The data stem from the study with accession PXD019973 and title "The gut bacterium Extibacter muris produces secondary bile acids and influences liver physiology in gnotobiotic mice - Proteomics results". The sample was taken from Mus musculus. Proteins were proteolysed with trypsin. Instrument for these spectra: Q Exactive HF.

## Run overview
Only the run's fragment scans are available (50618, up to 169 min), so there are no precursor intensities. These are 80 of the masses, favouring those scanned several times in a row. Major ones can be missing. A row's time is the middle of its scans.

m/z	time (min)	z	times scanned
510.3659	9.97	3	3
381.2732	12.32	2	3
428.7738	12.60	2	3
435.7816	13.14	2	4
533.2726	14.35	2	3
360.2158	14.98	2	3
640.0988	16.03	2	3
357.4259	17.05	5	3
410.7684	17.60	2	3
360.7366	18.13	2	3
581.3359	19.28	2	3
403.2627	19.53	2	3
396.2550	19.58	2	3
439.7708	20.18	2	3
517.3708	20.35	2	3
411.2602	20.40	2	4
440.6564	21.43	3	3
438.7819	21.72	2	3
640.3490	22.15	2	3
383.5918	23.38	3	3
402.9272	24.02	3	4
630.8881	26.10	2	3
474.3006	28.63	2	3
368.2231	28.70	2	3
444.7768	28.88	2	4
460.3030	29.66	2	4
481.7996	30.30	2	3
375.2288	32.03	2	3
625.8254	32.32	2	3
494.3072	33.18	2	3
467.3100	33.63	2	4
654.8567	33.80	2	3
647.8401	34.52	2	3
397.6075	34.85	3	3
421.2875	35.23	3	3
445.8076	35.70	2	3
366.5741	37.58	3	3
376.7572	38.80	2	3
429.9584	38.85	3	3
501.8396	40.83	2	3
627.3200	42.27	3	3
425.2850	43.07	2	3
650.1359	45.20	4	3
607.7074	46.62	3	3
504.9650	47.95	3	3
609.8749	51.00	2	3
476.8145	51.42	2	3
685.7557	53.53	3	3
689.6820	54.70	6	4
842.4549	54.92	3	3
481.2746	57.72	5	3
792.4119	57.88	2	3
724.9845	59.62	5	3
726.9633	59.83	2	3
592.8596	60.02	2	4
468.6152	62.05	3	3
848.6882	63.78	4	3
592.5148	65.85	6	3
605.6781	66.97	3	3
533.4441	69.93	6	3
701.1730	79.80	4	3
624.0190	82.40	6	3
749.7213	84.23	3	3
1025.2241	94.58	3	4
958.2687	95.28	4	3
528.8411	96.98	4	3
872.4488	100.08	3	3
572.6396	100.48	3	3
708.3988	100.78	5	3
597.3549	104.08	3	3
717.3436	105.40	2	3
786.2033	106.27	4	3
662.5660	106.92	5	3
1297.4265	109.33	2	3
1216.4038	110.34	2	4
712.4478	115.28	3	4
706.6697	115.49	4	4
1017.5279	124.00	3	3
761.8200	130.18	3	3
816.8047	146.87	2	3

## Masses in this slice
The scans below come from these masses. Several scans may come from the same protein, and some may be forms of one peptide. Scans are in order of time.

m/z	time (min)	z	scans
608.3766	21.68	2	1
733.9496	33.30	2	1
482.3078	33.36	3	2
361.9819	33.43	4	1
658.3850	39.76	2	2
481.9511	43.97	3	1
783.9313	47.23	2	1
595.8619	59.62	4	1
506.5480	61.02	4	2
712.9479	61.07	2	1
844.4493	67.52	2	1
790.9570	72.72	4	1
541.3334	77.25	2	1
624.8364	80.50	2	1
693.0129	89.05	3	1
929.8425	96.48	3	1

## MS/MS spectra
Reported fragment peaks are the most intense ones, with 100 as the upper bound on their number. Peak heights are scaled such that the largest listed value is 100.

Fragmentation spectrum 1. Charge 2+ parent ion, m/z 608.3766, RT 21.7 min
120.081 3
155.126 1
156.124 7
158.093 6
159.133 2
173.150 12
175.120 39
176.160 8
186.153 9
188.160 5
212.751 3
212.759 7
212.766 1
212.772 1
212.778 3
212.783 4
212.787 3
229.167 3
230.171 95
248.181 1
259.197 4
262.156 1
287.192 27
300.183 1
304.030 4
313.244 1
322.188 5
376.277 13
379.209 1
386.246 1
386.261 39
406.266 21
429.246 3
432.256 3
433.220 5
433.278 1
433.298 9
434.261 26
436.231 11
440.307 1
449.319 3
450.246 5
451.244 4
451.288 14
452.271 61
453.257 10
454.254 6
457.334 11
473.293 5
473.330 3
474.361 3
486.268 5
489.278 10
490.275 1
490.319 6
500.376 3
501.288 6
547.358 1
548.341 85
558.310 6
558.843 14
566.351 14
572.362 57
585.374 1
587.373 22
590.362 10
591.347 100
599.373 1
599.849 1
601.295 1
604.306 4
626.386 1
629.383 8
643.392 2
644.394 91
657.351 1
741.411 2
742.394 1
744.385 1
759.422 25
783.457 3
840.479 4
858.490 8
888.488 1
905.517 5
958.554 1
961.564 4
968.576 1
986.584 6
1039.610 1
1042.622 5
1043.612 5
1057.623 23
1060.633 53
Best match: VK[+229.1629]DGPGGK[+229.1629] (prob. 0.99)
Protein: Sterol carrier protein 2 (Scp2, P32020)
Peak annotations: whole tag (230.17), y1+ (376.28), y2+ (433.30), b2-NH3+ (440.31), b2+ (457.33), y3-NH3+ (473.29), y3+ (490.32), y7++ (558.84), b3+ (572.36), y4+ (587.37), parent-H2O++ (599.37), b4+ (629.38), y5+ (644.39), y6-H2O+ (741.41), y6-NH3+ (742.39), y6+ (759.42), b6+ (783.46), b7+ (840.48)

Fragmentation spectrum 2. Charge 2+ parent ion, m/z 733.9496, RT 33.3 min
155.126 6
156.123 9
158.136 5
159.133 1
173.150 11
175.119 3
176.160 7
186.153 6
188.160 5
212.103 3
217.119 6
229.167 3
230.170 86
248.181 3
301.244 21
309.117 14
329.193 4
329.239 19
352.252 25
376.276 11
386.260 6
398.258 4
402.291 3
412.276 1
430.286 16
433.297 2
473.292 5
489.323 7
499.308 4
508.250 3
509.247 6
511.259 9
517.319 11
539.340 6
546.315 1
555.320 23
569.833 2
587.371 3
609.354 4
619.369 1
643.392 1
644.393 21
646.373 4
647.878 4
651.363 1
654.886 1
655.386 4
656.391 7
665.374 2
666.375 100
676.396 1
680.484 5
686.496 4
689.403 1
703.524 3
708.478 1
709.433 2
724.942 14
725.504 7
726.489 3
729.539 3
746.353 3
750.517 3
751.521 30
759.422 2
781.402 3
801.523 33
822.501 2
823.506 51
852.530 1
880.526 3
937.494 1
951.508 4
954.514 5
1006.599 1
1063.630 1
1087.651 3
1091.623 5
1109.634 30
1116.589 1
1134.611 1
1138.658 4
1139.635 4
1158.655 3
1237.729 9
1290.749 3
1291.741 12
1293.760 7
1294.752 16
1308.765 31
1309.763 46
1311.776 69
Relative to scan 1, the neutral mass is about 251.15 Da heavier. Recurring here: scan 1's y1+, y2+, y4+ and y5+. Shifted by that mass: that scan's b3+ to 823.51, b4+ to 880.53, b7+ to 1091.62.
Best match: [+229.1629]-VK[+229.1629]DGPGGK[+229.1629] with a sodium ion in place of a proton (+21.982 Da) (unlocalised) (prob. 0.90)
Protein: Sterol carrier protein 2 (Scp2, P32020)
Peak annotations: whole tag (230.17), a1+ (301.24), b1+ (329.24), y1+ (376.28), y2+ (433.30), y3-NH3+ (473.29), b7++ (546.32), y7++ (569.83), y4+ (587.37), y5+ (644.39), b2+ (686.50), parent-H2O++ (724.94), y6+ (781.40), b3+ (823.51), a4+ (852.53), b4+ (880.53), a7+ (1063.63), b7+ (1091.62), y7+ (1138.66)

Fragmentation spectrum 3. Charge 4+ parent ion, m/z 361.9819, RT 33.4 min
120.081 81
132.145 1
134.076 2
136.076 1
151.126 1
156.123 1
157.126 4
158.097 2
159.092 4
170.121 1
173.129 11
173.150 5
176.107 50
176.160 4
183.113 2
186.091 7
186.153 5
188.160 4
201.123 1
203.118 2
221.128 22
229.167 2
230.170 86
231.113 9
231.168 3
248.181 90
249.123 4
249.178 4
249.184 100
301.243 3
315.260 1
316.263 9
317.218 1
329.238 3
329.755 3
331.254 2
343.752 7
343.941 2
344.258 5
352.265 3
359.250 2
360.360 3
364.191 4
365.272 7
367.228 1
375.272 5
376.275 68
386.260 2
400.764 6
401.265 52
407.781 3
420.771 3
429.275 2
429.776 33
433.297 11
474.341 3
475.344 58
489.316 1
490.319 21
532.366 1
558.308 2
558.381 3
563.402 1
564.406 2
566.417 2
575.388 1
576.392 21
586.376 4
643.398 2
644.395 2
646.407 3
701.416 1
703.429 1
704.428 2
Relative to scan 1, this peptide measures about 229.16 Da heavier. Recurring here: that scan's y1+, y2+, y3+ and y5+.
Best match: [+229.1629]-VK[+229.1629]DGPGGK[+229.1629] (prob. 0.99)
Protein: Sterol carrier protein 2 (Scp2, P32020)
Peak annotations: whole tag (230.17), a1+ (301.24), b1+ (329.24), b2++ (343.75), y1-NH3+ (359.25), y1+ (376.28), b3++ (401.27), b4-H2O++ (420.77), b4++ (429.78), y2+ (433.30), y3+ (490.32), y5+ (644.40)

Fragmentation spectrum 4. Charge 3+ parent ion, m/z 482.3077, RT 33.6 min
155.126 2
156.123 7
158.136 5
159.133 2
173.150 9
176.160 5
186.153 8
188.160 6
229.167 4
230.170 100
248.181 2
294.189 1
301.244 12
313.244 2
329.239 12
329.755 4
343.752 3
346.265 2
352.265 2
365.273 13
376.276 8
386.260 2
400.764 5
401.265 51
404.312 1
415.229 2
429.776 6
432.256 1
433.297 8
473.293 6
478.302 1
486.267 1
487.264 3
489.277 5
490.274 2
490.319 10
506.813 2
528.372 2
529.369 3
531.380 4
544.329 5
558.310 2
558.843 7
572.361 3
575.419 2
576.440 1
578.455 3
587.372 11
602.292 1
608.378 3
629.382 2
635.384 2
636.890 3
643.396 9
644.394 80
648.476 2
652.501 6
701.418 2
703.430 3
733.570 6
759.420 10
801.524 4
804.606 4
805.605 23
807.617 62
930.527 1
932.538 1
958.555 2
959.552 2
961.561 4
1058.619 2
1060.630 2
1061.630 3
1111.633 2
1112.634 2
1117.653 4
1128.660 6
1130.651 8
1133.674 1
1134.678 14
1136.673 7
The same neutral mass as scan 3, in a different charge state and at about the same time. Shared peaks include scan 3's b1+, b2++, b3++, b4++, y1+, y2+, y3+ and y5+.
Best match: [+229.1629]-VK[+229.1629]DGPGGK[+229.1629] (prob. 0.99)
Protein: Sterol carrier protein 2 (Scp2, P32020)
Peak annotations: whole tag (230.17), y4++ (294.19), a1+ (301.24), b1+ (329.24), b2++ (343.75), y1+ (376.28), b3++ (401.27), b4++ (429.78), y2+ (433.30), y3-NH3+ (473.29), b5++ (478.30), y3+ (490.32), b6++ (506.81), y7++ (558.84), y4+ (587.37), y5+ (644.39), y6+ (759.42), b3+ (801.52)

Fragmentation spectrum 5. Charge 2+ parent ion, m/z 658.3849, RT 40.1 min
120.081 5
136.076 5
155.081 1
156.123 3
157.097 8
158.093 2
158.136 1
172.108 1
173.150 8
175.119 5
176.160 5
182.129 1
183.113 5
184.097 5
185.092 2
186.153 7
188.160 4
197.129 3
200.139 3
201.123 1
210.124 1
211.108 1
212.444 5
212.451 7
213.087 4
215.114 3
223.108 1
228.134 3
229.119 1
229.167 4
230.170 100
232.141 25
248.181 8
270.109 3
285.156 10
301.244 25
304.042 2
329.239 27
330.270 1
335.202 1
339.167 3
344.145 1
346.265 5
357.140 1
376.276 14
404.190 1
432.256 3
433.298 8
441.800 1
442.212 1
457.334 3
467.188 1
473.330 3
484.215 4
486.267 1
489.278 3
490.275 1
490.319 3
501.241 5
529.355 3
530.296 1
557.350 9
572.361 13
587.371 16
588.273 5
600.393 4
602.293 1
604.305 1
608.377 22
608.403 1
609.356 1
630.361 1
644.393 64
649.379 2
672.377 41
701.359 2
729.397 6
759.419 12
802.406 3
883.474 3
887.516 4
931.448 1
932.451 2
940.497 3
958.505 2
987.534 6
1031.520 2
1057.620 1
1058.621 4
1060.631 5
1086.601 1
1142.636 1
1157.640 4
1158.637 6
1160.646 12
Relative to scan 1, the neutral mass is about 100.02 Da heavier. The peaks in common include scan 1's y1+, y2+, y3+, y4+, y5+ and y6+. Shifted by that mass: that scan's b2+ to 557.35, b3+ to 672.38, b4+ to 729.40, b6+ to 883.47, b7+ to 940.50.
Best match: [+229.1629]-VK[+100.0160]DGPGGK[+229.1629] (prob. 0.90)
Protein: Sterol carrier protein 2 (Scp2, P32020)
Peak annotations: whole tag (230.17), int. DGP (270.11), a1+ (301.24), b1+ (329.24), y1+ (376.28), y2+ (433.30), y3+ (490.32), a2+ (529.36), b2+ (557.35), y4+ (587.37), y5+ (644.39), parent-H2O++ (649.38), b3+ (672.38), b4+ (729.40), y6+ (759.42), b6+ (883.47), b7+ (940.50), y7+ (987.53)

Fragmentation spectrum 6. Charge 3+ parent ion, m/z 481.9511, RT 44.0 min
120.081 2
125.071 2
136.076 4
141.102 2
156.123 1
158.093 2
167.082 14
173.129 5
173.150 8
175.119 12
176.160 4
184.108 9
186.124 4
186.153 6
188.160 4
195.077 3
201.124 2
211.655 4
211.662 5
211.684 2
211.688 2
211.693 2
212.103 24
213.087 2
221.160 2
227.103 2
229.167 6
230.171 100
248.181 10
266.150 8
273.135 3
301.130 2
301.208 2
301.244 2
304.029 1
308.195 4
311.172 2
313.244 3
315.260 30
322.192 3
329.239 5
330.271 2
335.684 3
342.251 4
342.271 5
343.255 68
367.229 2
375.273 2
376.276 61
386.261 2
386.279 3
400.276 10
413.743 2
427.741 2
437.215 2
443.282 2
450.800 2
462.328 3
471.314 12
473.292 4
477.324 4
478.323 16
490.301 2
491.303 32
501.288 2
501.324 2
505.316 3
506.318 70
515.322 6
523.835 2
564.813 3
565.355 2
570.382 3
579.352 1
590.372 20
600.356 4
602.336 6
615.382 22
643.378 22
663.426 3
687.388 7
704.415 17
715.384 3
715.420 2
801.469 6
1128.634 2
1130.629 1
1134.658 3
Best match: [+229.1629]-IYHPNVDK[+229.1629] (prob. 0.99)
Protein: Ubiquitin-conjugating enzyme E2 N (Ube2n, P61089)
Peak annotations: immonium Y (136.08), int. PN-CO (184.11), int. PN (212.10), whole tag (230.17), int. YH-CO (273.14), int. YH (301.13), int. PNV (311.17), a1+ (315.26), b3++ (322.19), b1+ (343.26), y1+ (376.28), b5++ (427.74), y2-H2O+ (473.29), a2+ (478.32), y2+ (491.30), b2+ (506.32), y3+ (590.37), a3+ (615.38), b3+ (643.38), y4-NH3+ (687.39), y4+ (704.42), y5+ (801.47)

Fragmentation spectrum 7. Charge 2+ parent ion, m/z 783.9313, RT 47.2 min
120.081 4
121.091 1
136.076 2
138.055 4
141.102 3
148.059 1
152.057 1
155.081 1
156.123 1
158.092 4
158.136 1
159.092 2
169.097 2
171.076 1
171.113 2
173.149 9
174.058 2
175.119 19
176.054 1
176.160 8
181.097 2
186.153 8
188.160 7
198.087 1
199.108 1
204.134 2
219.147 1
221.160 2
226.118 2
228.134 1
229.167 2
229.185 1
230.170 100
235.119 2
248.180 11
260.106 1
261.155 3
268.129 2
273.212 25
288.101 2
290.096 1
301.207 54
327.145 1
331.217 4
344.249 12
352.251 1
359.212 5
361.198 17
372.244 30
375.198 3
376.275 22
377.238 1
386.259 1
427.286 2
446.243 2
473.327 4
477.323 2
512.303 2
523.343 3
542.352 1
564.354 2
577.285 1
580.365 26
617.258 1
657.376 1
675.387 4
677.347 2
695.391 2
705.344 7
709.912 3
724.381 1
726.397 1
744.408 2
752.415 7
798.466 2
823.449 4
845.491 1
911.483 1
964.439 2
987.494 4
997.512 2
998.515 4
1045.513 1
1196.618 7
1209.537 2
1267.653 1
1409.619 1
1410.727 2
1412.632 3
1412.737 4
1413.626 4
Best match: [+229.1629]-AAPTSSAGDGFK[+229.1629] (prob. 0.99)
Protein: Sterol carrier protein 2 (Scp2, P32020)
Peak annotations: immonium F (120.08), whole tag (230.17), a1+ (273.21), b1+ (301.21), a2+ (344.25), b2+ (372.24), y1+ (376.28), y2+ (523.34), y3+ (580.37), b5+ (657.38), y4+ (695.39), b6-H2O+ (726.40), b6+ (744.41), y5+ (752.42), y6+ (823.45), b9+ (987.49), y8+ (997.51)

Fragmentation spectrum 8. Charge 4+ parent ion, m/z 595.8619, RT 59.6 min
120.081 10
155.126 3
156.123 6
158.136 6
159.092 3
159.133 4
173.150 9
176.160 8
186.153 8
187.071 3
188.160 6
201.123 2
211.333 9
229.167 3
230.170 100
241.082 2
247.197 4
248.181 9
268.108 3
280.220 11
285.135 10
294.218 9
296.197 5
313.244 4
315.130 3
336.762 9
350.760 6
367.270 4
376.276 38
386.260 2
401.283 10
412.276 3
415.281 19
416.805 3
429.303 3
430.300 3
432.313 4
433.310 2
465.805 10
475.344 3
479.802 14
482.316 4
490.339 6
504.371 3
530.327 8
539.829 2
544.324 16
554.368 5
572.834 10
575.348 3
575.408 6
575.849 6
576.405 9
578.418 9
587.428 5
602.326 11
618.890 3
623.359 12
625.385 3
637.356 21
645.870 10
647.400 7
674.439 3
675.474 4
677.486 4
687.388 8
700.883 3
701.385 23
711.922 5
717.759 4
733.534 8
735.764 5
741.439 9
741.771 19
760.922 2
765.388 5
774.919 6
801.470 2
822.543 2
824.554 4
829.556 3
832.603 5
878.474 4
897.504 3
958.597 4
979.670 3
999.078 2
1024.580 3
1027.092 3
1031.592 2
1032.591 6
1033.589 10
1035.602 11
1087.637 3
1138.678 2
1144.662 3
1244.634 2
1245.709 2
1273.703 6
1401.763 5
Best match: [+229.1629]-K[+229.1629]LEEEGEQFVK[+229.1629]K[+229.1629] (prob. 0.99)
Protein: Sterol carrier protein 2 (Scp2, P32020)
Peak annotations: immonium F (120.08), whole tag (230.17), b1++ (294.22), int. GEQ (315.13), b2++ (350.76), y2++ (367.27), y1+ (376.28), b3++ (415.28), y3++ (416.81), b4++ (479.80), y4++ (490.34), b5++ (544.32), y5++ (554.37), b6++ (572.83), b1+ (587.43), y6++ (618.89), b7++ (637.36), y7++ (647.40), b8++ (701.39), y8++ (711.92), y2+ (733.53), b9++ (774.92), b3+ (829.56), y3+ (832.60), y11++ (897.50), b4+ (958.60), y4+ (979.67), b5+ (1087.64), b6+ (1144.66), a7+ (1245.71), b7+ (1273.70), b8+ (1401.76)

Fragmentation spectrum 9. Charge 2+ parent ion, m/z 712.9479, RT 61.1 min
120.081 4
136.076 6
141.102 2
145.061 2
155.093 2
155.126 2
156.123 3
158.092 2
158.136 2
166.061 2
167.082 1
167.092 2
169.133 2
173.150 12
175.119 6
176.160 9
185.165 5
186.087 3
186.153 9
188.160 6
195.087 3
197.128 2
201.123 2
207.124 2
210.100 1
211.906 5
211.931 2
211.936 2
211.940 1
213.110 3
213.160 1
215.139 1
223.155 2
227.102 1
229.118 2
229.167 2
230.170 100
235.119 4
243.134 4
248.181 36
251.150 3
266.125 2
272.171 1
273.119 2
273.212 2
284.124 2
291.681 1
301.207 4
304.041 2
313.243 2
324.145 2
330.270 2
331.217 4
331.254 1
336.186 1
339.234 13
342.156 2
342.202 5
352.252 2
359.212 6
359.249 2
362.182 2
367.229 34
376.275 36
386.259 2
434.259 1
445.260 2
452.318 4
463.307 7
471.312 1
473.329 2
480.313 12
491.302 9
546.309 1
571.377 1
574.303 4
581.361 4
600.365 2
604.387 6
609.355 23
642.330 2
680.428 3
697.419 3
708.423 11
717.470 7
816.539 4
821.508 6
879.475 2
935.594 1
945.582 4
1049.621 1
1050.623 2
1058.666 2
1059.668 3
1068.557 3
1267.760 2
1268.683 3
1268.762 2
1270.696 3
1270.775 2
Best match: [+229.1629]-HIEVLIDK[+229.1629] (prob. 0.99)
Protein: Sterol carrier protein 2 (Scp2, P32020)
Peak annotations: whole tag (230.17), a1+ (339.23), int. IEV (342.20), y1-NH3+ (359.25), b1+ (367.23), y1+ (376.28), a2+ (452.32), b2+ (480.31), y2+ (491.30), a3+ (581.36), y3+ (604.39), b3+ (609.36), a4+ (680.43), b4+ (708.42), y4+ (717.47), y5+ (816.54), b5+ (821.51), y6+ (945.58), b7+ (1049.62), b7+ 13C (1050.62), y7+ (1058.67)

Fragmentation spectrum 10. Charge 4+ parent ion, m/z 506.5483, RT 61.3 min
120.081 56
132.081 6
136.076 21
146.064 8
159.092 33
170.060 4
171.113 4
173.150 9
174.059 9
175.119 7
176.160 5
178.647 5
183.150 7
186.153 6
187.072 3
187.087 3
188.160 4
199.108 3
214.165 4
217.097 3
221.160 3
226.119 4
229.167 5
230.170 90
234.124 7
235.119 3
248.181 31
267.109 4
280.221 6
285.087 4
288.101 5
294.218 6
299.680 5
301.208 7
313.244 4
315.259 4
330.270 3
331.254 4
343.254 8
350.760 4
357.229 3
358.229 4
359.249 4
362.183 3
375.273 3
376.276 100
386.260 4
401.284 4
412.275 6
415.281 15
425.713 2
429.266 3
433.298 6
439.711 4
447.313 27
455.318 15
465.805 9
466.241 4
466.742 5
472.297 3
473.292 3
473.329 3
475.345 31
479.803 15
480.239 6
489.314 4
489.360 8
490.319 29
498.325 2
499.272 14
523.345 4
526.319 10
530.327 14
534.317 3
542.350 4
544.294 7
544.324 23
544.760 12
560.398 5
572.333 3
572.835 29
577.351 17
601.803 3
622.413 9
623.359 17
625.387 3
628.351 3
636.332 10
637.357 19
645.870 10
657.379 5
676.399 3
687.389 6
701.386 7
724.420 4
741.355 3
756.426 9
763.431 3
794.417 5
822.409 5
Relative to scan 8, the neutral mass is about 357.25 Da lighter. Shared peaks include that scan's b2++, b3++, b4++, b5++, b6++, b7++, b8++ and y1+. Shifted by that mass: scan 8's y3+ to 475.35 (y2+ here), y4+ to 622.41 (y3+ here).
Best match: [+229.1629]-K[+229.1629]LEEEGEQFVK[+229.1629] (prob. 0.99)
Protein: Sterol carrier protein 2 (Scp2, P32020)
Peak annotations: immonium F (120.08), whole tag (230.17), b1++ (294.22), b2++ (350.76), y1-NH3+ (359.25), y1+ (376.28), b3++ (415.28), y2+ (475.35), b4++ (479.80), b5++ (544.32), b6++ (572.84), y3+ (622.41), b7-H2O++ (628.35), b7++ (637.36), b8++ (701.39)

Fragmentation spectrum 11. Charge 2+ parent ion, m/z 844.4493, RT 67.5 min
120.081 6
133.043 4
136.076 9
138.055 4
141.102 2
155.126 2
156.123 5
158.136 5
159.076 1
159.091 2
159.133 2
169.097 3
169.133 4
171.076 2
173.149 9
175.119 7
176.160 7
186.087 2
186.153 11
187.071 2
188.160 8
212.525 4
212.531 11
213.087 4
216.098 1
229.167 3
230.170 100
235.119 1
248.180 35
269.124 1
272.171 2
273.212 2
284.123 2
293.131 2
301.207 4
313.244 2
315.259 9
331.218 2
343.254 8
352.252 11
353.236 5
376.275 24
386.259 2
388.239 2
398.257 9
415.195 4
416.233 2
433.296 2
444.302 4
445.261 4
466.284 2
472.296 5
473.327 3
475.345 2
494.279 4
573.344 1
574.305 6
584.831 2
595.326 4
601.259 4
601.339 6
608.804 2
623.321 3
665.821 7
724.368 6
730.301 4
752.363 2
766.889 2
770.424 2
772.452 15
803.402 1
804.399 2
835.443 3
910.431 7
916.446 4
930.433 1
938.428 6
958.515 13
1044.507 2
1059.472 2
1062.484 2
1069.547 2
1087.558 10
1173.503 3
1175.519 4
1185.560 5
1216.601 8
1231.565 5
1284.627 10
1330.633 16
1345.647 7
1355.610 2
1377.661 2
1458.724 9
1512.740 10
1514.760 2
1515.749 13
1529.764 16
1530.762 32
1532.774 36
Best match: unknown

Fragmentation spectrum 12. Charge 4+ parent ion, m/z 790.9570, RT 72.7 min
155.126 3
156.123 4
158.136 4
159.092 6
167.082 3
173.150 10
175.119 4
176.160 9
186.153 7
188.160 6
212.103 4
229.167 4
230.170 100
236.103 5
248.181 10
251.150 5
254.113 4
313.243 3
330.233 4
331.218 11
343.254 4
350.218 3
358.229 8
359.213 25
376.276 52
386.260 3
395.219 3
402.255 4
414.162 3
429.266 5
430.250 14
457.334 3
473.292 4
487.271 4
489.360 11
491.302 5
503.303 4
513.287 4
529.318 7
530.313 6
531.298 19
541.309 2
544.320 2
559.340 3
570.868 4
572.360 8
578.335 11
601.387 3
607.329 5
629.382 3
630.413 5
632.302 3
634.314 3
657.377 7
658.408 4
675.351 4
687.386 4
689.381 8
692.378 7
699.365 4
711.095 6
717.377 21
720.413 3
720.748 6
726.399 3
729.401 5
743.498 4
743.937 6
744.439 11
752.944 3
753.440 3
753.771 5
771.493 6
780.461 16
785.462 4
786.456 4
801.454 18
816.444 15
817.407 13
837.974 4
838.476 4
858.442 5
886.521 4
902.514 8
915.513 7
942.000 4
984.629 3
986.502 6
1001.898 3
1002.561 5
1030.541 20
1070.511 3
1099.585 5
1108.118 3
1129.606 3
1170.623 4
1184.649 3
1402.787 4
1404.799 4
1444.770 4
Best match: [+229.1629]-EATWVVDVK[+229.1629]N[+0.9840]GK[+229.1629]GSVLPNSDK[+229.1629] (prob. 0.98)
Protein: Sterol carrier protein 2 (Scp2, P32020)
Peak annotations: immonium W (159.09), int. PN (212.10), whole tag (230.17), a1+ (331.22), b1+ (359.21), y1+ (376.28), y5++ (395.22), a2+ (402.26), int. PNSD (414.16), b2+ (430.25), int. VK[+229.1629] (457.33), y2-H2O+ (473.29), y2+ (491.30), a3+ (503.30), b3-H2O+ (513.29), int. K[+229.1629]N[+0.9840]G (530.31), b3+ (531.30), int. GK[+229.1629]GS (559.34), int. DVK[+229.1629] (572.36), y3+ (578.34), int. K[+229.1629]GSV (601.39), int. VK[+229.1629]N[+0.9840]G (629.38), y4-NH3+ (675.35), int. DVK[+229.1629]N[+0.9840] (687.39), a4+ (689.38), y4+ (692.38), b4-H2O+ (699.37), y14+++ (711.10), b4+ (717.38), b14+++ (720.75), b9++ (743.94), b15+++ (753.77), y11++ (780.46), parent-H2O++++ (786.46), b10++ (801.45), b5+ (816.44), y12++ (837.97), y12++ 13C (838.48), y6+ (902.51), b6+ (915.51), b7+ (1030.54), b8+ (1129.61)

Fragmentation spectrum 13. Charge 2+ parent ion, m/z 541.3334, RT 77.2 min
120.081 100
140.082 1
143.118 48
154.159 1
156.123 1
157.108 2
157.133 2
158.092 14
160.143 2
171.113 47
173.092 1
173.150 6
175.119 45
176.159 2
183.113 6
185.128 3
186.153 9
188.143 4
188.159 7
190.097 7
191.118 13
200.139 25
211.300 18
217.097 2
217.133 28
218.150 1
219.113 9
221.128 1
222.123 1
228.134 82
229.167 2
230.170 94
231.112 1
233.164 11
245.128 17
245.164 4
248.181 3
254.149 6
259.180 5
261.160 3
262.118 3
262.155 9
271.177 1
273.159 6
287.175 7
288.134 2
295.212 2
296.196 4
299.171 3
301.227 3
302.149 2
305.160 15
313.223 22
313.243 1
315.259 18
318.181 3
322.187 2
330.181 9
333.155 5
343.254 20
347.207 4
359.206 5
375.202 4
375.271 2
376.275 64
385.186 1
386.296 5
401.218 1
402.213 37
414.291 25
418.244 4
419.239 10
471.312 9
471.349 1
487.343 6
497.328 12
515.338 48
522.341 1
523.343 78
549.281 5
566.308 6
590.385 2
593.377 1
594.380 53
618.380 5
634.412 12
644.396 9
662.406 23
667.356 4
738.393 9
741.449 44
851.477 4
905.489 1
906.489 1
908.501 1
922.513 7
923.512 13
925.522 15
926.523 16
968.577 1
Best match: IGGIFAFK[+229.1629] (prob. 0.99)
Protein: Sterol carrier protein 2 (Scp2, P32020)
Peak annotations: immonium F (120.08), a2+ (143.12), b2+ (171.11), int. FA-CO (191.12), a3+ (200.14), int. FA (219.11), b3+ (228.13), whole tag (230.17), int. IF-CO (233.16), int. IF (261.16), int. GIF (318.18), int. GGIF (375.20), y1+ (376.28), y2+ (523.34), y3+ (594.38), y4+ (741.45), y7+ (968.58)

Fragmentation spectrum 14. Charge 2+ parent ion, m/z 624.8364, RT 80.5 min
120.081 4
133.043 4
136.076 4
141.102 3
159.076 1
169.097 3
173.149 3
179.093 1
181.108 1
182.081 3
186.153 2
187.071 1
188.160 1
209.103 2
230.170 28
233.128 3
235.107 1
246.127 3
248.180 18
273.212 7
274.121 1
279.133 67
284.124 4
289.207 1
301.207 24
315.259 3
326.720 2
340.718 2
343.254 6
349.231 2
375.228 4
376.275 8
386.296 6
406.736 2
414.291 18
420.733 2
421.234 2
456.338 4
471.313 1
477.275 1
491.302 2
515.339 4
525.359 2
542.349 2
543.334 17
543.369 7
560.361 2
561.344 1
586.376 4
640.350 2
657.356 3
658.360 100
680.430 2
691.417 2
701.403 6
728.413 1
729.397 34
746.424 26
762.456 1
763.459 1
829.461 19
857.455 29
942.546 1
Best match: [+229.1629]-ALEDAQIPY (prob. 0.99)
Protein: Sterol carrier protein 2 (Scp2, P32020)
Peak annotations: immonium Y (136.08), int. DA-CO (159.08), y1+ (182.08), int. DA (187.07), whole tag (230.17), a1+ (273.21), y2+ (279.13), b1+ (301.21), a2+ (386.30), b2+ (414.29), a3+ (515.34), b3+ (543.33), b4-H2O+ (640.35), b4+ (658.36), a5+ (701.40), b5+ (729.40), a6+ (829.46), b6+ (857.46)

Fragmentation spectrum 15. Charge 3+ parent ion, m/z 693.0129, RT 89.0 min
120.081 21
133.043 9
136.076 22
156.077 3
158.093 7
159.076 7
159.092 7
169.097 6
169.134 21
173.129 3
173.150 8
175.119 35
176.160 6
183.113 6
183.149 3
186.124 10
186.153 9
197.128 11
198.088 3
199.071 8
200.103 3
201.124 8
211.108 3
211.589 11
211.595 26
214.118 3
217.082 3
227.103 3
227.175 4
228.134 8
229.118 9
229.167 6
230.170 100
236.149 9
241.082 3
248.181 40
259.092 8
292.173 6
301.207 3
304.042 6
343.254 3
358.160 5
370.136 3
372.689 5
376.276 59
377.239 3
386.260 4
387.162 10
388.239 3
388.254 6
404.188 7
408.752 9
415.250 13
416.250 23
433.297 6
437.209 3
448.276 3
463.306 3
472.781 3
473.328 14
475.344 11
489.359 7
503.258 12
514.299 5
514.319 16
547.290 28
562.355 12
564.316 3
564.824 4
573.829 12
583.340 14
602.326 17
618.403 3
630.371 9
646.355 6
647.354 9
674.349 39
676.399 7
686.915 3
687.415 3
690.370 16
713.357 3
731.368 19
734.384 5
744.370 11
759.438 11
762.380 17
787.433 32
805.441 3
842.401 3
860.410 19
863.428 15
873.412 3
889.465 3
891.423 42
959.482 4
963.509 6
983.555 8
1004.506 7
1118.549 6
Best match: [+229.1629]-WMQSELNVEEVVNDR (prob. 0.99)
Protein: Protein MIX23 (Mix23, Q8R3Q6)
Peak annotations: y1-NH3+ (158.09), immonium W (159.09), y1+ (175.12), whole tag (230.17), int. VEE (358.16), y3-NH3+ (387.16), a1+ (388.25), y3+ (404.19), b1+ (416.25), y4+ (503.26), b2+ (547.29), y5+ (602.33), a3+ (647.35), y6-H2O+ (713.36), y6+ (731.37), a4+ (734.38), b4-H2O+ (744.37), b4+ (762.38), y7-H2O+ (842.40), y7+ (860.41), a5+ (863.43), b5-H2O+ (873.41), b5+ (891.42), y8+ (959.48), b6+ (1004.51), b7+ (1118.55)

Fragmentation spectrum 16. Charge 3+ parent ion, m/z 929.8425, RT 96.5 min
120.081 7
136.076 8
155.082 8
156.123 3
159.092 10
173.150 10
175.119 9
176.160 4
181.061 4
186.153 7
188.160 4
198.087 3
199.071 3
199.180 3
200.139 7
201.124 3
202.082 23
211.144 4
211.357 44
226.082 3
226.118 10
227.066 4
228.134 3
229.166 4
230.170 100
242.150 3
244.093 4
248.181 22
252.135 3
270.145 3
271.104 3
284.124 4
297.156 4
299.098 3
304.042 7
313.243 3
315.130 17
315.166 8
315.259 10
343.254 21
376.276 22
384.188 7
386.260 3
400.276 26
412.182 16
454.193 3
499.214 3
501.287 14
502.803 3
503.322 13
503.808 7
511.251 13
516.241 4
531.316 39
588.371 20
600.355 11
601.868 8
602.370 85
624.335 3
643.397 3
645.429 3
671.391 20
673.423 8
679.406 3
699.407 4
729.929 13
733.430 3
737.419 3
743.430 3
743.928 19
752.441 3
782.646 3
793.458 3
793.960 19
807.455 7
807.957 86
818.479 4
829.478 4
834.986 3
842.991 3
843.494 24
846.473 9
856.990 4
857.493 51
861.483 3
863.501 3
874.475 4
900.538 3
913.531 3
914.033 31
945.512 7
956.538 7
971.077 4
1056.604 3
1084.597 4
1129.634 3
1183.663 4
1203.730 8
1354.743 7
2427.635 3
Best match: [+229.1629]-LGMPAFK[+229.1629]PGEQVLLSNSNLQDA (prob. 0.99)
Protein: Anamorsin (Ciapin1, Q8WTY4)
Peak annotations: immonium F (120.08), whole tag (230.17), int. PGE (284.12), int. LSN-H2O (297.16), y3-H2O+ (315.13), int. LSN (315.17), a1+ (315.26), b1+ (343.25), b2+ (400.28), int. PGEQ (412.18), a3+ (503.32), int. PGEQV (511.25), b3+ (531.32), b7++ (602.37), int. PGEQVL (624.34), int. PAFK[+229.1629] (673.42), b9++ (679.41), b5+ (699.41), b10++ (743.93), b11++ (807.96), a6+ (818.48), b6+ (846.47), b12++ (857.49), b13++ (914.03), b7+ (1203.73)

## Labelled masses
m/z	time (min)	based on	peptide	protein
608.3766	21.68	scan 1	VK[+229.1629]DGPGGK[+229.1629]	Scp2
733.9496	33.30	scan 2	[+229.1629]-VK[+229.1629]DGPGGK[+229.1629], carrying a sodium ion in place of a proton (+21.982 Da) at an undetermined site	Scp2
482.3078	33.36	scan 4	[+229.1629]-VK[+229.1629]DGPGGK[+229.1629]	Scp2
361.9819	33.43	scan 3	[+229.1629]-VK[+229.1629]DGPGGK[+229.1629]	Scp2
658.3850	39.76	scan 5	[+229.1629]-VK[+100.0160]DGPGGK[+229.1629]	Scp2
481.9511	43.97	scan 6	[+229.1629]-IYHPNVDK[+229.1629]	Ube2n
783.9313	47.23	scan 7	[+229.1629]-AAPTSSAGDGFK[+229.1629]	Scp2
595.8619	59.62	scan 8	[+229.1629]-K[+229.1629]LEEEGEQFVK[+229.1629]K[+229.1629]	Scp2
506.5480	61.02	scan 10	[+229.1629]-K[+229.1629]LEEEGEQFVK[+229.1629]	Scp2
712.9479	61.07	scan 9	[+229.1629]-HIEVLIDK[+229.1629]	Scp2
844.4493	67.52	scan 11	unassigned	-
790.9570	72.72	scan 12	[+229.1629]-EATWVVDVK[+229.1629]N[+0.9840]GK[+229.1629]GSVLPNSDK[+229.1629]	Scp2
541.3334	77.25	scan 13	IGGIFAFK[+229.1629]	Scp2
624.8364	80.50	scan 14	[+229.1629]-ALEDAQIPY	Scp2
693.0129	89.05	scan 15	[+229.1629]-WMQSELNVEEVVNDR	Mix23
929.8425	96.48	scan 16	[+229.1629]-LGMPAFK[+229.1629]PGEQVLLSNSNLQDA	Ciapin1

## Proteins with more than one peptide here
- Scans 1, 2, 3, 4, 5, 7, 8, 9, 10, 12, 13 and 14: 8 peptides of Sterol carrier protein 2 (Scp2, P32020). These scans cover residues 46-54, 143-150, 421-432 and 443-491 of its 547 residues.